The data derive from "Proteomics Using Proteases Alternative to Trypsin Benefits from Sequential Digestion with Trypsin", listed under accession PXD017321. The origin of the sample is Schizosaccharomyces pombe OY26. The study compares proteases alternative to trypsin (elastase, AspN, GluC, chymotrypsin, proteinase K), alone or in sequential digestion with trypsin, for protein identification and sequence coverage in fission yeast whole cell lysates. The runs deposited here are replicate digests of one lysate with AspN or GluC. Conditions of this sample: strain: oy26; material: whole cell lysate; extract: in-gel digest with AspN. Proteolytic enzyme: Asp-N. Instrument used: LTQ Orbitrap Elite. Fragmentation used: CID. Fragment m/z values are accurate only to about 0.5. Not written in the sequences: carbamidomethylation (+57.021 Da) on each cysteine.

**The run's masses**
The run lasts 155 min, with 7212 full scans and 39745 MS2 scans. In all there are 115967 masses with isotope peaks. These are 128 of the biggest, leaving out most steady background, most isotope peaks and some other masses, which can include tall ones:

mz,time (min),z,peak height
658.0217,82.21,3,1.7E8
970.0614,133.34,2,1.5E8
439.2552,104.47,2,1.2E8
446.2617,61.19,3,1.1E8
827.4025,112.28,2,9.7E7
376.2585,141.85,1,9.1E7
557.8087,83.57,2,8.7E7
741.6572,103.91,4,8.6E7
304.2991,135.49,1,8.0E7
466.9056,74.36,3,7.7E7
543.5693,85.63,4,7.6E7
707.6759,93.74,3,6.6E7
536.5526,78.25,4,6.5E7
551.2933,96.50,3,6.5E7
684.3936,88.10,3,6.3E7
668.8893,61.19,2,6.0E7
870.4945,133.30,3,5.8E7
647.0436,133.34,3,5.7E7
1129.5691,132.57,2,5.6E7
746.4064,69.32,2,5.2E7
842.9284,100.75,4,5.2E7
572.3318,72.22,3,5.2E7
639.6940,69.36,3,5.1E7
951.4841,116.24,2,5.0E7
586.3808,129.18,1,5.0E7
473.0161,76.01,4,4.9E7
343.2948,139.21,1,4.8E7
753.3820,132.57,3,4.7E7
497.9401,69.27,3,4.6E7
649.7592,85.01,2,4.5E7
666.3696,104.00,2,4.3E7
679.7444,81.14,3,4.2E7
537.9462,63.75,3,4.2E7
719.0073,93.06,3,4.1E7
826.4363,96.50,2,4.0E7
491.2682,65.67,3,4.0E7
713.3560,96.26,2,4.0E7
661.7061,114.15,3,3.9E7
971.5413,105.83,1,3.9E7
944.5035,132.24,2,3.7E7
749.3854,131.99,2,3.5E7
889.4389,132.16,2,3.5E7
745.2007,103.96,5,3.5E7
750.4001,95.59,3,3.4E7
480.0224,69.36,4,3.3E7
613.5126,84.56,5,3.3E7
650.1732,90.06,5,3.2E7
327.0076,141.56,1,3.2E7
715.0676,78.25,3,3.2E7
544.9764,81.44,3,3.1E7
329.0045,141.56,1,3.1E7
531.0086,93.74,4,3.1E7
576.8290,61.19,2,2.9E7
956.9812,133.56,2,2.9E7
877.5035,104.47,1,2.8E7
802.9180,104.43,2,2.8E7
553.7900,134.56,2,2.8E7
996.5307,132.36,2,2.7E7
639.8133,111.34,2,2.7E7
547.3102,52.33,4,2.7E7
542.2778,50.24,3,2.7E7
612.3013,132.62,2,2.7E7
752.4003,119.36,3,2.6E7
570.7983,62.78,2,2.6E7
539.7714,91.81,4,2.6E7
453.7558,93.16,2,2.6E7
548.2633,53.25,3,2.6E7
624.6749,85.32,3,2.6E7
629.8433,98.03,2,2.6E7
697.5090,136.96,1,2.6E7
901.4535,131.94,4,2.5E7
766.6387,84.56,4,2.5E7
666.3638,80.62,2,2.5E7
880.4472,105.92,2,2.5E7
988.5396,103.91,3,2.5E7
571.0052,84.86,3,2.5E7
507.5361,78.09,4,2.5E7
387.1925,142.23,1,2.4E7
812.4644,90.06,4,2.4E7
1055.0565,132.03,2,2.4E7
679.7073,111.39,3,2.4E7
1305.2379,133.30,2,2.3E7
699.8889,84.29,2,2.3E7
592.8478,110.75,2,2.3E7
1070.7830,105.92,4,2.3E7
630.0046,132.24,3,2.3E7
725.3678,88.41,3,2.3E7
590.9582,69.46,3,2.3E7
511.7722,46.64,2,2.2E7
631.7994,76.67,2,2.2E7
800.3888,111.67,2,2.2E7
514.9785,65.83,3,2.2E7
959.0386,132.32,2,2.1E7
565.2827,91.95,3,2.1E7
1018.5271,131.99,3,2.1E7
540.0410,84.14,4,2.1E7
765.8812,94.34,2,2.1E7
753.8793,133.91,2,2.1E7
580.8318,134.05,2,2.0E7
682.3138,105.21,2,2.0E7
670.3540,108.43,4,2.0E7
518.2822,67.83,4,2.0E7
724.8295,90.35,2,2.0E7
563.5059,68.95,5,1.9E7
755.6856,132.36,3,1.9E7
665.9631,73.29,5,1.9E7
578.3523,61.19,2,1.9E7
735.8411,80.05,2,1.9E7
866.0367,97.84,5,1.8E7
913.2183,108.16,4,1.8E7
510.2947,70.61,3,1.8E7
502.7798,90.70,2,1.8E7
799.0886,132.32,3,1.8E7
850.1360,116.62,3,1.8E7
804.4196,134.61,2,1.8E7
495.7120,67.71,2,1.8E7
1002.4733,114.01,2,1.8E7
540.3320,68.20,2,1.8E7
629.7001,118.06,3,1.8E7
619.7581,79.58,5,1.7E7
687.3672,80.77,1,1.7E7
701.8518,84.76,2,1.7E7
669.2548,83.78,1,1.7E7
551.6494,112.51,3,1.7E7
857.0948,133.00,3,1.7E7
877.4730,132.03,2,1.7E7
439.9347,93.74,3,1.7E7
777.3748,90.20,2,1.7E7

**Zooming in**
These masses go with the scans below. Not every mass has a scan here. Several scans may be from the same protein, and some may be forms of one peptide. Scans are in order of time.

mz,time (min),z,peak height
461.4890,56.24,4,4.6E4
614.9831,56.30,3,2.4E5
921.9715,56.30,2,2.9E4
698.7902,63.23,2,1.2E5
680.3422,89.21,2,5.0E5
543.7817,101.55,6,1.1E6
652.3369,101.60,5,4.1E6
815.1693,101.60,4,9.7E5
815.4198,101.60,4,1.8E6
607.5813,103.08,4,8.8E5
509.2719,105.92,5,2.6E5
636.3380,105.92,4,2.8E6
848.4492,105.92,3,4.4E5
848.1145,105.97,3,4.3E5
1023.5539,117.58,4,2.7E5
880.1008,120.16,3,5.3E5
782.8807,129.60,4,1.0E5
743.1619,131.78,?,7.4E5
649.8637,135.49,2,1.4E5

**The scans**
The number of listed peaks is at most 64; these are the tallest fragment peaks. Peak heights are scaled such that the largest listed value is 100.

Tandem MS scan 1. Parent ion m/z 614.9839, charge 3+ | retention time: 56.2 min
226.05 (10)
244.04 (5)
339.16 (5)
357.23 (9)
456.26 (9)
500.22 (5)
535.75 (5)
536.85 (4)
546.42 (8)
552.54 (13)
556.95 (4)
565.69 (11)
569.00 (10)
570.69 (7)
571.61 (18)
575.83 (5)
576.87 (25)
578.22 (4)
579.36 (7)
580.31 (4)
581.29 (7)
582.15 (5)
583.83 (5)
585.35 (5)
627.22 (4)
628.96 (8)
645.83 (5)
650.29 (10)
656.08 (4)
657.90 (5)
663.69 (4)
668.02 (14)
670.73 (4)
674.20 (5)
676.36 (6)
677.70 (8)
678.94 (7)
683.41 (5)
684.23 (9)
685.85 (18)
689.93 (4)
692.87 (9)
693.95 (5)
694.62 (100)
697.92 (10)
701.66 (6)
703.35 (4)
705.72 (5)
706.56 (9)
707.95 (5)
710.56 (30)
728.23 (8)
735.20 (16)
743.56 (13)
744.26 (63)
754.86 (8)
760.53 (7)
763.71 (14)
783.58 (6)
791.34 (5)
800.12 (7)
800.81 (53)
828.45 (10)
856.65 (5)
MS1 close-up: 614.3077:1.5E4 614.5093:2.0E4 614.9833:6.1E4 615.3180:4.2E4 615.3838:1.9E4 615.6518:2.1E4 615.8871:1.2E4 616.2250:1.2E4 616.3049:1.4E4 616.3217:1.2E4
Putative IDs:
  DKIVPESAGYRHTAEGL | firm
Protein: UPF0047 protein C4A8.02c (SPAC4A8.02c, O14155)
Identified fragments: b2-H2O at 226.05, b2 at 244.04, b3-H2O at 339.16, b3 at 357.23, b4 at 456.26, b15(3+) at 552.54, b16(3+) at 571.61, y16(3+) at 576.87, y11(2+) at 581.29, y6 at 627.22, y12(2+) at 645.83, b12(2+) at 677.70, y13(2+) at 694.62, b13(2+) at 728.23, y14(2+) at 744.26, b14(2+) at 763.71, y15(2+) at 800.81

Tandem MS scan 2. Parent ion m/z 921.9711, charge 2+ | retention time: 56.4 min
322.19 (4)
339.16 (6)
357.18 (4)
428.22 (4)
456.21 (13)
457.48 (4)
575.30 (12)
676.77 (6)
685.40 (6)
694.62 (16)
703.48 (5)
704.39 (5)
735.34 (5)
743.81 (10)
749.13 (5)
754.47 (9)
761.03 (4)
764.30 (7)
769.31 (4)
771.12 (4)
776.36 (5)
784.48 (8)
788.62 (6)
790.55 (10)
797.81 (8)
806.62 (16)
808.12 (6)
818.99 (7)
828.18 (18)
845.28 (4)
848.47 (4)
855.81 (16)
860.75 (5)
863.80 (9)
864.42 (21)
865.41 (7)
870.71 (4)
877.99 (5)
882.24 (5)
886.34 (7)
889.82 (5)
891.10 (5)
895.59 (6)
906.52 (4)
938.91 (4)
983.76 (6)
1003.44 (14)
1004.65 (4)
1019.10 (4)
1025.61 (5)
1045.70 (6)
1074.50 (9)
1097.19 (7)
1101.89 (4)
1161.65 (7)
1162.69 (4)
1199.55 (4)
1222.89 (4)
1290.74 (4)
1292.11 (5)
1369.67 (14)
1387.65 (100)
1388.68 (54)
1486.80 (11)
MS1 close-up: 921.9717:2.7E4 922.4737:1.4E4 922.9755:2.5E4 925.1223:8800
The same neutral mass as scan 1, at another charge and at about the same time. The peaks in common include scan 1's b3, b4, y13(2+) and y14(2+).
Putative IDs:
  DKIVPESAGYRHTAEGL | firm
Protein: UPF0047 protein C4A8.02c (SPAC4A8.02c, O14155)
Identified fragments: b3-H2O at 339.16, b3 at 357.18, a4 at 428.22, b4 at 456.21, y13(2+) at 694.62, y14(2+) at 743.81, b14-H2O(2+) at 754.47, b7 at 769.31, b15(2+) at 828.18, y16(2+) at 864.42, y9 at 1003.44, y10 at 1074.50, y11 at 1161.65, y11 isotope at 1162.69, b11-NH3 at 1199.55, y13-H2O at 1369.67, y13 at 1387.65, y13 isotope at 1388.68, y14 at 1486.80

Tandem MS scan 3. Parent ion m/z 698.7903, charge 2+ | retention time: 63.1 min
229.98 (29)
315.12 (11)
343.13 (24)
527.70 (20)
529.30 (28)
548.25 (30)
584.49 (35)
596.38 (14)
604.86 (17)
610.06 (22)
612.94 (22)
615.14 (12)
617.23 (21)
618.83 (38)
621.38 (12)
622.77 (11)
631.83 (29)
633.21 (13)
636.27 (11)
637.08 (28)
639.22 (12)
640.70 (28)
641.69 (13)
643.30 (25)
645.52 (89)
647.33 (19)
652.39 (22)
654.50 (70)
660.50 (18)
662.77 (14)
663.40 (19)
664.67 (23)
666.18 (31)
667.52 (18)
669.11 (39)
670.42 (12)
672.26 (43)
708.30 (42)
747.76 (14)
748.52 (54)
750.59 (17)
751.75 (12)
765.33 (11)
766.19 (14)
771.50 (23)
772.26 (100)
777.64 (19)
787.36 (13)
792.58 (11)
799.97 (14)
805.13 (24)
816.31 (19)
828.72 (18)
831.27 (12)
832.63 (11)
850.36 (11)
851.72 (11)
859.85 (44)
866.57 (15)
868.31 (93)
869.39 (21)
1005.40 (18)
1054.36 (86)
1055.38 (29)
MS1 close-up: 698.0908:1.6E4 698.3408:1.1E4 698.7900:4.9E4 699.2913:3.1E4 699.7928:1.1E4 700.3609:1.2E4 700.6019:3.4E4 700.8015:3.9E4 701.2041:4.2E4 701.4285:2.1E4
Putative IDs:
  DNIWCCRSGSAA | firm
Protein: Probable proteasome subunit beta type-1 (pre3, O43063)
Identified fragments: b2 at 229.98, a3 at 315.12, b3 at 343.13, y9(2+) at 527.70, b4 at 529.30, y6 at 548.25, y10(2+) at 584.49, b10(2+) at 618.83, b11(2+) at 654.50, b5-NH3 at 672.26, y7 at 708.30, b6-H2O at 831.27, y8 at 868.31, y8 isotope at 869.39, b7 at 1005.40, y9 at 1054.36, y9 isotope at 1055.38

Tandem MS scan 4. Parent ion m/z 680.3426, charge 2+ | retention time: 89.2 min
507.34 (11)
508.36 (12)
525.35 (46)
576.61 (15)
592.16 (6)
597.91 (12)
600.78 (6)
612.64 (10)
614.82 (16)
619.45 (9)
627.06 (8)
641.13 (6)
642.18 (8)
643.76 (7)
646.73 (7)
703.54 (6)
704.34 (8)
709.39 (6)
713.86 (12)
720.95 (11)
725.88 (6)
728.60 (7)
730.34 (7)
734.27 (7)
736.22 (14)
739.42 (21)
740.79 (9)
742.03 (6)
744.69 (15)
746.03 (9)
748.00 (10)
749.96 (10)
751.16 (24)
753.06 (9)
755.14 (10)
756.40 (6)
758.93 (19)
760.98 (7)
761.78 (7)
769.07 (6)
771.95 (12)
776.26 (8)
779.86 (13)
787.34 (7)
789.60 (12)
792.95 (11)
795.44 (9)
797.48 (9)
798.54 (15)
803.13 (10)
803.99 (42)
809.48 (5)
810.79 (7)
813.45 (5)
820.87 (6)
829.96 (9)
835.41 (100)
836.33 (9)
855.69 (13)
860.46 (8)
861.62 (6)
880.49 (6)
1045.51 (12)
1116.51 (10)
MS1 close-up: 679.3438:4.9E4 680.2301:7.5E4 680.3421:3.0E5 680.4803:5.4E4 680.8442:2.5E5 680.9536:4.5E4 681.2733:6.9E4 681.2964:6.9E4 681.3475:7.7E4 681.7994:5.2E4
Putative IDs:
  DKAPLPEESNFI | firm
Protein: Imidazoleglycerol-phosphate dehydratase (his5, P40374)
Identified fragments: b5-H2O at 507.34, b5-NH3 at 508.36, b5 at 525.35, y5-NH3 at 592.16, b7-NH3 at 734.27, y7 at 835.41, y7 isotope at 836.33, b8 at 880.49, y9 at 1045.51, y10 at 1116.51

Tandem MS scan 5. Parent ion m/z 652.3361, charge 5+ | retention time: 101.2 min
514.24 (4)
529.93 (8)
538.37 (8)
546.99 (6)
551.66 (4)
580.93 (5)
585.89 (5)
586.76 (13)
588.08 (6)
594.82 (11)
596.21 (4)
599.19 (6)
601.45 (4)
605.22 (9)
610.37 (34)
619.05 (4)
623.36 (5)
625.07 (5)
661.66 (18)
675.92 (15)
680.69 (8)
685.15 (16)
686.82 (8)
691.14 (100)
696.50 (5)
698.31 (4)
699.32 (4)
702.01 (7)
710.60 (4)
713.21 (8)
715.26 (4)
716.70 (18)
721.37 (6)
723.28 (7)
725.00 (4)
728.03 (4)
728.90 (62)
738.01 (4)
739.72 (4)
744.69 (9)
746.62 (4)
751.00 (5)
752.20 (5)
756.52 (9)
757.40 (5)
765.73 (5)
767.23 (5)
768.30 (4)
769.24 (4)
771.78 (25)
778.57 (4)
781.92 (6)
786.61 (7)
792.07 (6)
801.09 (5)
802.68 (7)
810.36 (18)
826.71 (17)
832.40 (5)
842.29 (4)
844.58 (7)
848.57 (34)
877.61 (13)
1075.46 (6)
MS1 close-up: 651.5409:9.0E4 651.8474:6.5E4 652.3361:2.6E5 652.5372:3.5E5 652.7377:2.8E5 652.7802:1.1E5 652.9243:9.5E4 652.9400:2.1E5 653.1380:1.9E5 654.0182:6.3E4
Putative IDs:
  DGSRNVSDDELEIARIQGETFFKTVFRK | good
Protein: P25 protein (obr1, P30821)
Identified fragments: b10(2+) at 538.37, b11(2+) at 594.82, y15(3+) at 610.37, y11(2+) at 680.69, y17(3+) at 691.14, y18(3+) at 728.90, y12(2+) at 744.69, y19(3+) at 771.78, y6 at 778.57, y21(3+) at 848.57, b10 at 1075.46

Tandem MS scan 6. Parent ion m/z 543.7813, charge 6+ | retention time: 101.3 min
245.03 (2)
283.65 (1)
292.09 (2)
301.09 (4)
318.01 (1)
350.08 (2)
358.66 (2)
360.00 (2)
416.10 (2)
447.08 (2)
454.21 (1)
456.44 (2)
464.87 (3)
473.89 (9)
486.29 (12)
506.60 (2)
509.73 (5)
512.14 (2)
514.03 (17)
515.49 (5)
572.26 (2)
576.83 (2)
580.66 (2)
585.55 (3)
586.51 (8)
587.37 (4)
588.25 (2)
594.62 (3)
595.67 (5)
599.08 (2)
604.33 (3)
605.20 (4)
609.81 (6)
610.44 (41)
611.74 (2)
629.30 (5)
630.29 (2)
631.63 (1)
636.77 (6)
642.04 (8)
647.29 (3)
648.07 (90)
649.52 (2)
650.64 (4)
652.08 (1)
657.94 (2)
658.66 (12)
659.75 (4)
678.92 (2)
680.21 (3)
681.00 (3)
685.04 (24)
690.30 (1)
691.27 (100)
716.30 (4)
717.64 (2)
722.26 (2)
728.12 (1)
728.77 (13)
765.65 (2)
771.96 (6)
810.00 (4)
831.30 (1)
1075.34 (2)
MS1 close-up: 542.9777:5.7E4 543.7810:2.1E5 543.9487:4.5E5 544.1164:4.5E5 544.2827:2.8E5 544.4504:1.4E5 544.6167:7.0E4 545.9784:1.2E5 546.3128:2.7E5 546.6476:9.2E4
Putative IDs:
  DGSRNVSDDELEIARIQGETFFKTVFRK | firm
Protein: P25 protein (obr1, P30821)
Identified fragments: b7(2+) at 358.66, b9(2+) at 473.89, b5-H2O at 512.14, y15(3+) at 610.44, b6 at 629.30, b6 isotope at 630.29, y16-H2O(3+) or y16-NH3(3+) at 642.04, y16(3+) at 648.07, b7 at 716.30, y18(3+) at 728.77

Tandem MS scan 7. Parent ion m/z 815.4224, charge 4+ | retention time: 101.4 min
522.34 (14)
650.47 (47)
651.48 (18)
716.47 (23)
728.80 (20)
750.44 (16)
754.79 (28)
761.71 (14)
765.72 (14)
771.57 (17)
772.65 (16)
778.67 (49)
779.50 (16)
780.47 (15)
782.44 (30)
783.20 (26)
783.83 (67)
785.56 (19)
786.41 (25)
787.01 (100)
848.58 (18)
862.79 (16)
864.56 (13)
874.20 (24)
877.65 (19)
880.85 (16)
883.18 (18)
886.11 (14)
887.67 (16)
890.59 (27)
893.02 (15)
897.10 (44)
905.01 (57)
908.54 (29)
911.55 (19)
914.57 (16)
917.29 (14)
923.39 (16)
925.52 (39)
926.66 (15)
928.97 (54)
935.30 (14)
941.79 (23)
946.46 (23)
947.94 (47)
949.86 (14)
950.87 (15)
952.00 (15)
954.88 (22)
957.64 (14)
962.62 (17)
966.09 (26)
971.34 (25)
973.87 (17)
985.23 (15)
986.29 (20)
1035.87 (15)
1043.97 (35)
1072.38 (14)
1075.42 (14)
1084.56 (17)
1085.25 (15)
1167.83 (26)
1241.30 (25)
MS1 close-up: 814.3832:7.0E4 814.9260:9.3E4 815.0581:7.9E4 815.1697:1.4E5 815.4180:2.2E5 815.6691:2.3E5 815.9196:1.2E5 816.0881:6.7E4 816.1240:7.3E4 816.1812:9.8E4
Putative IDs:
  DGSRNVSDDELEIARIQGETFFKTVFRK via the M+1 peak | firm
Protein: P25 protein (obr1, P30821)
Identified fragments: y5 at 650.47, y5 isotope at 651.48, b7 at 716.47, y6 at 778.67, y6 isotope at 779.50, b16(2+) at 886.11, y15(2+) at 914.57, y7 at 925.52, y7 isotope at 926.66, b9 at 946.46, y16(2+) at 971.34, y17(2+) at 1035.87, b10 at 1075.42

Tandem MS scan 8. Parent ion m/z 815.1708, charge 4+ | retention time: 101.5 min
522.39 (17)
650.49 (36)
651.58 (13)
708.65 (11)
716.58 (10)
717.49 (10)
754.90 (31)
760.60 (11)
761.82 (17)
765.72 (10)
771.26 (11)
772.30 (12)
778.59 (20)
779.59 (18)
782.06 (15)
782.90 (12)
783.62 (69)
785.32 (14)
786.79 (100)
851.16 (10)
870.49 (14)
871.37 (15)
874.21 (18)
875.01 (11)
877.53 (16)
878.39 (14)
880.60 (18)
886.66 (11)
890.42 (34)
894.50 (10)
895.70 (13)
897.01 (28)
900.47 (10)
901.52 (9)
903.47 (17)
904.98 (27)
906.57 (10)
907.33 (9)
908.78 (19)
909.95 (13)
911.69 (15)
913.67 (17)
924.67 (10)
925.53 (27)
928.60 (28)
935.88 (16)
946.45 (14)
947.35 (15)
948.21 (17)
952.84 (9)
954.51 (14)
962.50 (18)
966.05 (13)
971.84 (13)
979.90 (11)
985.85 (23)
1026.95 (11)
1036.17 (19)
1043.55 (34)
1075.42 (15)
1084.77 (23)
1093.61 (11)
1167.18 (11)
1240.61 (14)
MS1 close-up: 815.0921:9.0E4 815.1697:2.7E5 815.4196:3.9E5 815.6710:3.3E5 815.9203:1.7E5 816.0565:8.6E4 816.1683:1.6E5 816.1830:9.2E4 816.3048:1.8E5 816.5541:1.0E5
Putative IDs:
  DGSRNVSDDELEIARIQGETFFKTVFRK | good
Protein: P25 protein (obr1, P30821)
Identified fragments: y5 at 650.49, y5 isotope at 651.58, y6-H2O at 760.60, y6 at 778.59, y7 at 925.53, b9 at 946.45, b10 at 1075.42, b20(2+) at 1093.61, b21(2+) at 1167.18, b22(2+) at 1240.61

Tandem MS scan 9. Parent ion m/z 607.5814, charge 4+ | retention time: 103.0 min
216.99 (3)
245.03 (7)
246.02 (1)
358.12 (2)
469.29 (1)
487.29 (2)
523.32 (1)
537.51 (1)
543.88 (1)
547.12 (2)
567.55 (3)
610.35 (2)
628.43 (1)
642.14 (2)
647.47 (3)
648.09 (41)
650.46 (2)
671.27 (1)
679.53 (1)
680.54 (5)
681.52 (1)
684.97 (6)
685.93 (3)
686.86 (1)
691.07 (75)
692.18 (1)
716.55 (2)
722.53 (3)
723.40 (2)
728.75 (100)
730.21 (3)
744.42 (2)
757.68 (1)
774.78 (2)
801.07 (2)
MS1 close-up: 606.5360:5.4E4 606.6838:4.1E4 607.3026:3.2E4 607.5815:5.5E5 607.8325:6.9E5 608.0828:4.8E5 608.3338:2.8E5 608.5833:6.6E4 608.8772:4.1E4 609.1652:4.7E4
Compared with scan 5, the neutral mass is about 830.35 Da lighter. The peaks in common include scan 5's y11(2+), y17(3+) and y18(3+). Shifted by that mass: scan 5's b10 to 245.03 (b2 here).
Putative IDs:
  DELEIARIQGETFFKTVFRK | good
Protein: P25 protein (obr1, P30821)
Identified fragments: a2 at 216.99, b2 at 245.03, b3 at 358.12, b4 at 487.29, y16(3+) at 648.09, y5 at 650.46, y11(2+) at 680.54, y17(3+) at 691.07, y18(3+) at 728.75, y13(2+) at 801.07

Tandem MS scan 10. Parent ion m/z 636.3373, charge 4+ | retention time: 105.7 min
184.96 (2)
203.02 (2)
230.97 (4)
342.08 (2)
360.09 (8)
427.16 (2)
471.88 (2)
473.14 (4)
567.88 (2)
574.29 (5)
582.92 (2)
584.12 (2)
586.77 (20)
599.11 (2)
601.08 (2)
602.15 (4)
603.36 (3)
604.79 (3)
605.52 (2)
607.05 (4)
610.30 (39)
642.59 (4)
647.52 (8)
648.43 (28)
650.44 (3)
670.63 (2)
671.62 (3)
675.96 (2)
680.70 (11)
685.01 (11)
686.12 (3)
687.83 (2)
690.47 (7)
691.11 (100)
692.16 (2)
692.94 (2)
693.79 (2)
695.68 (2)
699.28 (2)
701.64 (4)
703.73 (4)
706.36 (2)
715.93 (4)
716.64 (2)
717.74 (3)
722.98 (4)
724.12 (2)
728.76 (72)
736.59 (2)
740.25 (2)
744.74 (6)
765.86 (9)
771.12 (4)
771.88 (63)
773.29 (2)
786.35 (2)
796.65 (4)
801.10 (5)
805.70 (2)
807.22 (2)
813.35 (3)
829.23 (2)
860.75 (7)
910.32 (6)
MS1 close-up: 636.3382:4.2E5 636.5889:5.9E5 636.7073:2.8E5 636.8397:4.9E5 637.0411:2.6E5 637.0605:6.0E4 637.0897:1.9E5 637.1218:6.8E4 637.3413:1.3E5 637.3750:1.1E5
Against scan 9, the neutral mass is about 115.02 Da heavier. Recurring here: that scan's y5, y11(2+), y17(3+) and y18(3+). Moved by the same mass: that scan's b2 to 360.09 (b3 here), b3 to 473.14 (b4 here), b4 to 602.15 (b5 here).
Putative IDs:
  DDELEIARIQGETFFKTVFRK | firm
Protein: P25 protein (obr1, P30821)
Identified fragments: a2 at 203.02, b2 at 230.97, b3 at 360.09, b4 at 473.14, y14(3+) at 586.77, b5 at 602.15, y15(3+) at 610.30, y5 at 650.44, y11(2+) at 680.70, y17-H2O(3+) or b12(2+) at 685.01, y17(3+) at 691.11, y18(3+) at 728.76, y19-NH3(3+) or y19-H2O(3+) at 765.86, y19(3+) at 771.88, b7 at 786.35

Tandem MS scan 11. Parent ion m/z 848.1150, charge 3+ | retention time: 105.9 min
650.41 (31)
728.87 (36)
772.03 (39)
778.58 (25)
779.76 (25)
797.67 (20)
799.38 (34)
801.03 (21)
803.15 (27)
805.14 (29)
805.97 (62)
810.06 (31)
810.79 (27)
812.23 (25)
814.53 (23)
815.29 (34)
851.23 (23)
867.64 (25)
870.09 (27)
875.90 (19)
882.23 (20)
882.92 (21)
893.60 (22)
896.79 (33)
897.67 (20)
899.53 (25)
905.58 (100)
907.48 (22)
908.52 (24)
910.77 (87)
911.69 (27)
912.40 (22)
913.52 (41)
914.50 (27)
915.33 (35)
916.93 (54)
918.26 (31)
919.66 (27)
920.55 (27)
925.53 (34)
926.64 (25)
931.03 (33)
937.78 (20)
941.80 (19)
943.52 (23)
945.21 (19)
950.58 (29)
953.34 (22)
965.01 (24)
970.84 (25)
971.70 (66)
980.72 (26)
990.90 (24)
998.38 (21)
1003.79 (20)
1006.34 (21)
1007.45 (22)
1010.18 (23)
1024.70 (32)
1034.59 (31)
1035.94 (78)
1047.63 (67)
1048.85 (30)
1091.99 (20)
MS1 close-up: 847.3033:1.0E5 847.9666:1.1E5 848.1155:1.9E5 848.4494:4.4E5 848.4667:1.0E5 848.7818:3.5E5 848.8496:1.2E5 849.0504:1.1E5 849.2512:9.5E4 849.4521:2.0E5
Relative to scan 8, the neutral mass is about 715.33 Da lighter. Shared peaks include scan 8's y5, y6 and y7. Moved by the same mass, divided by the ion's charge: scan 8's b22(2+) to 882.92 (b15(2+) here).
Putative IDs:
  DDELEIARIQGETFFKTVFRK | good
Protein: P25 protein (obr1, P30821)
Identified fragments: y5 at 650.41, y6 at 778.58, b15(2+) at 882.92, y7 at 925.53, y7 isotope at 926.64, y17(2+) at 1035.94

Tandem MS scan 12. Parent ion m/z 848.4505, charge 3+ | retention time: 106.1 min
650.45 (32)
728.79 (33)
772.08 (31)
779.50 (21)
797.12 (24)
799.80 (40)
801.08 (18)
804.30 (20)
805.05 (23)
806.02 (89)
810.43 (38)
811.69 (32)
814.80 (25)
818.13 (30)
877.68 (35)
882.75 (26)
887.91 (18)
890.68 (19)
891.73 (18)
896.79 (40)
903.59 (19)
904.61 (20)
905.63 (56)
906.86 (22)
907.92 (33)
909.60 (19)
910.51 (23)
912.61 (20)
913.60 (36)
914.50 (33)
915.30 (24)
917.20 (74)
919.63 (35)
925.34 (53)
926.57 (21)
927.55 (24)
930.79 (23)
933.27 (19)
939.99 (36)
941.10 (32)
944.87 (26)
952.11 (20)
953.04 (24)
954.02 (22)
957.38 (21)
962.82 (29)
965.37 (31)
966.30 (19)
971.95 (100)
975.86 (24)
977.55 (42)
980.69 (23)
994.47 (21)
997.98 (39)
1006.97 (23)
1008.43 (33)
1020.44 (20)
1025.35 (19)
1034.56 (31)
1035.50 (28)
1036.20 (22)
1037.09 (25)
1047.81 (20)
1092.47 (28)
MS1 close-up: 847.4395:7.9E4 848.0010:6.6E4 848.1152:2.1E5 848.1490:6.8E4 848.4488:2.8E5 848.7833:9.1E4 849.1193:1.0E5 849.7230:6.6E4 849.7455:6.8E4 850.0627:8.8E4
Putative IDs:
  DDELEIARIQGETFFKTVFRK via the M+1 peak | tentative
Protein: P25 protein (obr1, P30821), if the peptide is right
Identified fragments: y5 at 650.45, y7 or b8-NH3 at 925.34, b17(2+) at 997.98

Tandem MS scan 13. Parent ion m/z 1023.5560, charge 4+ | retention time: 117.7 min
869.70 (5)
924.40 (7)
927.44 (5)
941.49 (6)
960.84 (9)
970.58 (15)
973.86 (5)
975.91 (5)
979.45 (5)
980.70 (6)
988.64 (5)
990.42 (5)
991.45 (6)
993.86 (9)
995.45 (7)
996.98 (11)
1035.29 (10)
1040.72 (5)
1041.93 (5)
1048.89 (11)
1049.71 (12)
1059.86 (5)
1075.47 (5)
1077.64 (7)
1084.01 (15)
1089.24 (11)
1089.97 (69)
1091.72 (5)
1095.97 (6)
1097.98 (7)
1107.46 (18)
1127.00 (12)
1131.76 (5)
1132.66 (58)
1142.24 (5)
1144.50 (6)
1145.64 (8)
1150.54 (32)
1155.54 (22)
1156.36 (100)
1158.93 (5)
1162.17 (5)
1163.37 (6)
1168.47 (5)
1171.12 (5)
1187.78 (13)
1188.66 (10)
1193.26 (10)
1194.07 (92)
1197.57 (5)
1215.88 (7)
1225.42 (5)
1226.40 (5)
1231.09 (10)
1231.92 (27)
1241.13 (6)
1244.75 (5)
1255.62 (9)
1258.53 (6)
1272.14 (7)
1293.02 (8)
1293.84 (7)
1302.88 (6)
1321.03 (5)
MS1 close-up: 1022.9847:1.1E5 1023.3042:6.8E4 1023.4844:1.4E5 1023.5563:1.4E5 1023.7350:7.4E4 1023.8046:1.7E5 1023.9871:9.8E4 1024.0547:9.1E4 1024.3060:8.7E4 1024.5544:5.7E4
Putative IDs: not identified

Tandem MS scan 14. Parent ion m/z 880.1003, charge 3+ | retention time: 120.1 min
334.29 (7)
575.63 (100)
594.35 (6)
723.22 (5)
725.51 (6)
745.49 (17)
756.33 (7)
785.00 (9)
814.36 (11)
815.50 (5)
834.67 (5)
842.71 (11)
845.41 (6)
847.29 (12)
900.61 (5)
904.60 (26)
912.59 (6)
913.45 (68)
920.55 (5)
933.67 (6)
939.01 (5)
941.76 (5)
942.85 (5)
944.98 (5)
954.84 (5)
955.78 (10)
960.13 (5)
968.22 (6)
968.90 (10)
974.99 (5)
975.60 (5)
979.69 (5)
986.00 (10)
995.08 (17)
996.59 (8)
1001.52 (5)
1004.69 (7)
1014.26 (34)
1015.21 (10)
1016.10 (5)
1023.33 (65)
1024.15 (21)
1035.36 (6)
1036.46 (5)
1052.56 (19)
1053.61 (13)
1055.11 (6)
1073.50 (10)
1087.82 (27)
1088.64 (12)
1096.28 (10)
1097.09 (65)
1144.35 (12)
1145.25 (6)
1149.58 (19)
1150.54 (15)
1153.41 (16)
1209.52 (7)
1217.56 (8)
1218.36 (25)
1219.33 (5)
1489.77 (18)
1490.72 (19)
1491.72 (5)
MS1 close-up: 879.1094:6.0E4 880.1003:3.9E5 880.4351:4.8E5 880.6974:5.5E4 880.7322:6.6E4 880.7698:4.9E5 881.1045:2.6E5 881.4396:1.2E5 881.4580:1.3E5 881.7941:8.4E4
Putative IDs:
  DAFLFGYPTRYGTPPAQFRTFW | firm
Protein: P25 protein (obr1, P30821)
Identified fragments: y9(2+) at 575.63, b5 at 594.35, b13(2+) at 745.49, y5 at 756.33, b14-H2O(2+) at 785.00, b7 at 814.36, b7 isotope at 815.50, b15(2+) at 842.71, y15(2+) at 913.45, y17-H2O(2+) at 1014.26, y17(2+) at 1023.33, y8 at 1052.56, y8 isotope at 1053.61, y18-H2O(2+) at 1087.82, b20(2+) or y19-H2O(2+) at 1144.35, y9 at 1149.58, y19(2+) at 1153.41, b21(2+) or y20-H2O(2+) at 1217.56, b13 at 1489.77, b13 isotope at 1490.72

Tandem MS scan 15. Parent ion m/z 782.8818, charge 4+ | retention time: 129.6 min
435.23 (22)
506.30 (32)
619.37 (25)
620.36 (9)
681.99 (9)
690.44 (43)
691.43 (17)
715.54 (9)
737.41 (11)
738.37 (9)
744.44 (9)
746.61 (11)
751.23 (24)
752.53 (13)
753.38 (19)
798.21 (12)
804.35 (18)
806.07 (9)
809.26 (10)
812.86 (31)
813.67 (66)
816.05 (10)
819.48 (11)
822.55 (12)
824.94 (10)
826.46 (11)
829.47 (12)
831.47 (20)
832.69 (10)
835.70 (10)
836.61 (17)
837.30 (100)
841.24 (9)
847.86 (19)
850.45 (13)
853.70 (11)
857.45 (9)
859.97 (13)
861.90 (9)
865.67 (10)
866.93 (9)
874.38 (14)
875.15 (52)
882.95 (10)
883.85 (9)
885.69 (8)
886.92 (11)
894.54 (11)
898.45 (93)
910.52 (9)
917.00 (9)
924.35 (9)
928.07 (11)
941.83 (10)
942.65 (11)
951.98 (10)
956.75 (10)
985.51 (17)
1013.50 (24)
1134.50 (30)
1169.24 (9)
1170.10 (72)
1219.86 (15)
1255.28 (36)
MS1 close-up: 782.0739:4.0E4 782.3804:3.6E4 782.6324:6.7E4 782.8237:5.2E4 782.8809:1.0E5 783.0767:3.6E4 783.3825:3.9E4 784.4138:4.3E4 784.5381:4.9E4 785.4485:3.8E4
Putative IDs:
  DANFRENMTQEEAVEFLKNAVALAMER via the M+2 peak | speculative
  DANFREN(deam)MTQEEAVEFLKNAVALAMER via the M+1 peak | speculative
  DAN(deam)FRENMTQEEAVEFLKNAVALAMER via the M+1 peak | speculative
  DANFRENMTQ(deam)EEAVEFLKNAVALAMER via the M+1 peak | speculative
A deamidated peptide is hard to tell from a heavier isotope of the unmodified one.
Protein: Probable proteasome subunit beta type-1 (pre3, O43063)
Identified fragments, taking the likeliest candidate: y3 at 435.23, y4 at 506.30, y5 at 619.37, y5 isotope at 620.36, y12(2+) at 681.99, y6 at 690.44, y6 isotope at 691.43, y13(2+) at 746.61, a7 at 819.48, y15(2+) at 831.47, b15(2+) at 882.95, b24(3+) at 898.45, b16(2+) at 956.75, b19(2+) at 1134.50

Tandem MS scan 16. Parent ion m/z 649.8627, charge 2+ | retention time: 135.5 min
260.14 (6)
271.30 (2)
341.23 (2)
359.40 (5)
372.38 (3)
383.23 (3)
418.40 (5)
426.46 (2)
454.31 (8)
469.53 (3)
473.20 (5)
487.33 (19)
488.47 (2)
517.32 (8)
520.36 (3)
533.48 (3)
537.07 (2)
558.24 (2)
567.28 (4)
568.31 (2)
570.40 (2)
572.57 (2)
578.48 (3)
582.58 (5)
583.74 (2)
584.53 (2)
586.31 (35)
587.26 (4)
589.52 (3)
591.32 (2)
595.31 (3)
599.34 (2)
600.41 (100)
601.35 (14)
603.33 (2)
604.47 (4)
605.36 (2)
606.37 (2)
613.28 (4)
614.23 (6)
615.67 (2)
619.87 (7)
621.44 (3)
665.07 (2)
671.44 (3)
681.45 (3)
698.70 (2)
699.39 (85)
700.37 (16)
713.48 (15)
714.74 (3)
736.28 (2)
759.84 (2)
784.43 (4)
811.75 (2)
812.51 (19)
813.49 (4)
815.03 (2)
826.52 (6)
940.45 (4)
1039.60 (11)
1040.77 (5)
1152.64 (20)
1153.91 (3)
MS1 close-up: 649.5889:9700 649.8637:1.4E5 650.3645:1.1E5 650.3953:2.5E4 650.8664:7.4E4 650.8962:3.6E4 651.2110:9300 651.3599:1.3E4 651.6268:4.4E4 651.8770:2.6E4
Putative IDs:
  DVEELILQVLQ | firm
Protein: Pre-rRNA-processing protein tsr2 (tsr2, Q9UUA9)
Identified fragments: y2 at 260.14, y3-H2O at 341.23, y3 at 359.40, b4 at 473.20, y4 at 487.33, y4 isotope at 488.47, b5 at 586.31, b5 isotope at 587.26, y5 at 600.41, y5 isotope at 601.35, b6-H2O at 681.45, b6 at 699.39, b6 isotope at 700.37, y6 at 713.48, a7 at 784.43, b7 at 812.51, b7 isotope at 813.49, y7 at 826.52, b8 at 940.45, b9 at 1039.60, b9 isotope at 1040.77, b10 at 1152.64

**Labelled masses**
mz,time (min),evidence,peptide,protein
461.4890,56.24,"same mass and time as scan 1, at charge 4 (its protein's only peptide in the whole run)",DKIVPESAGYRHTAEGL,SPAC4A8.02c (rests on one peptide)
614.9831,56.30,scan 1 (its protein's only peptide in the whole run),DKIVPESAGYRHTAEGL,SPAC4A8.02c (rests on one peptide)
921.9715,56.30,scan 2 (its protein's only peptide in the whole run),DKIVPESAGYRHTAEGL,SPAC4A8.02c (rests on one peptide)
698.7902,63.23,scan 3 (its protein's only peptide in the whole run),DNIWCCRSGSAA,pre3 (rests on one peptide)
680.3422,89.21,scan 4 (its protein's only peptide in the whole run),DKAPLPEESNFI,his5 (rests on one peptide)
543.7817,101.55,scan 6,DGSRNVSDDELEIARIQGETFFKTVFRK,obr1
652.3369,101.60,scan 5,DGSRNVSDDELEIARIQGETFFKTVFRK,obr1
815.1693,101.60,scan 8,DGSRNVSDDELEIARIQGETFFKTVFRK,obr1
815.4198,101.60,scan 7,DGSRNVSDDELEIARIQGETFFKTVFRK via the M+1 peak,obr1
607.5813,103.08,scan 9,DELEIARIQGETFFKTVFRK,obr1
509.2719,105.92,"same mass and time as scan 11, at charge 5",DDELEIARIQGETFFKTVFRK,obr1
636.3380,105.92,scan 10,DDELEIARIQGETFFKTVFRK,obr1
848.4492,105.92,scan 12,DDELEIARIQGETFFKTVFRK via the M+1 peak (uncertain),"obr1, if the peptide is right"
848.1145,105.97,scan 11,DDELEIARIQGETFFKTVFRK,obr1
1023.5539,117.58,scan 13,unknown,-
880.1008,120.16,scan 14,DAFLFGYPTRYGTPPAQFRTFW,obr1
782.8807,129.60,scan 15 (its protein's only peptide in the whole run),DANFRENMTQEEAVEFLKNAVALAMER via the M+2 peak (uncertain),pre3 (rests on one peptide)
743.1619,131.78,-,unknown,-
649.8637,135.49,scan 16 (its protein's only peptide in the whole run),DVEELILQVLQ,tsr2 (rests on one peptide)

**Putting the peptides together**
- Scans 3 and 15: 2 peptides of Probable proteasome subunit beta type-1 (pre3, O43063). These scans cover residues 63-74 and 164-190 of its 226 residues.
- Scans 5, 6, 7, 8, 9, 10, 11 and 14: 4 peptides of P25 protein (obr1, P30821). These scans cover residues 73-94 and 175-202 of its 202 residues. Scan 12 may belong here too.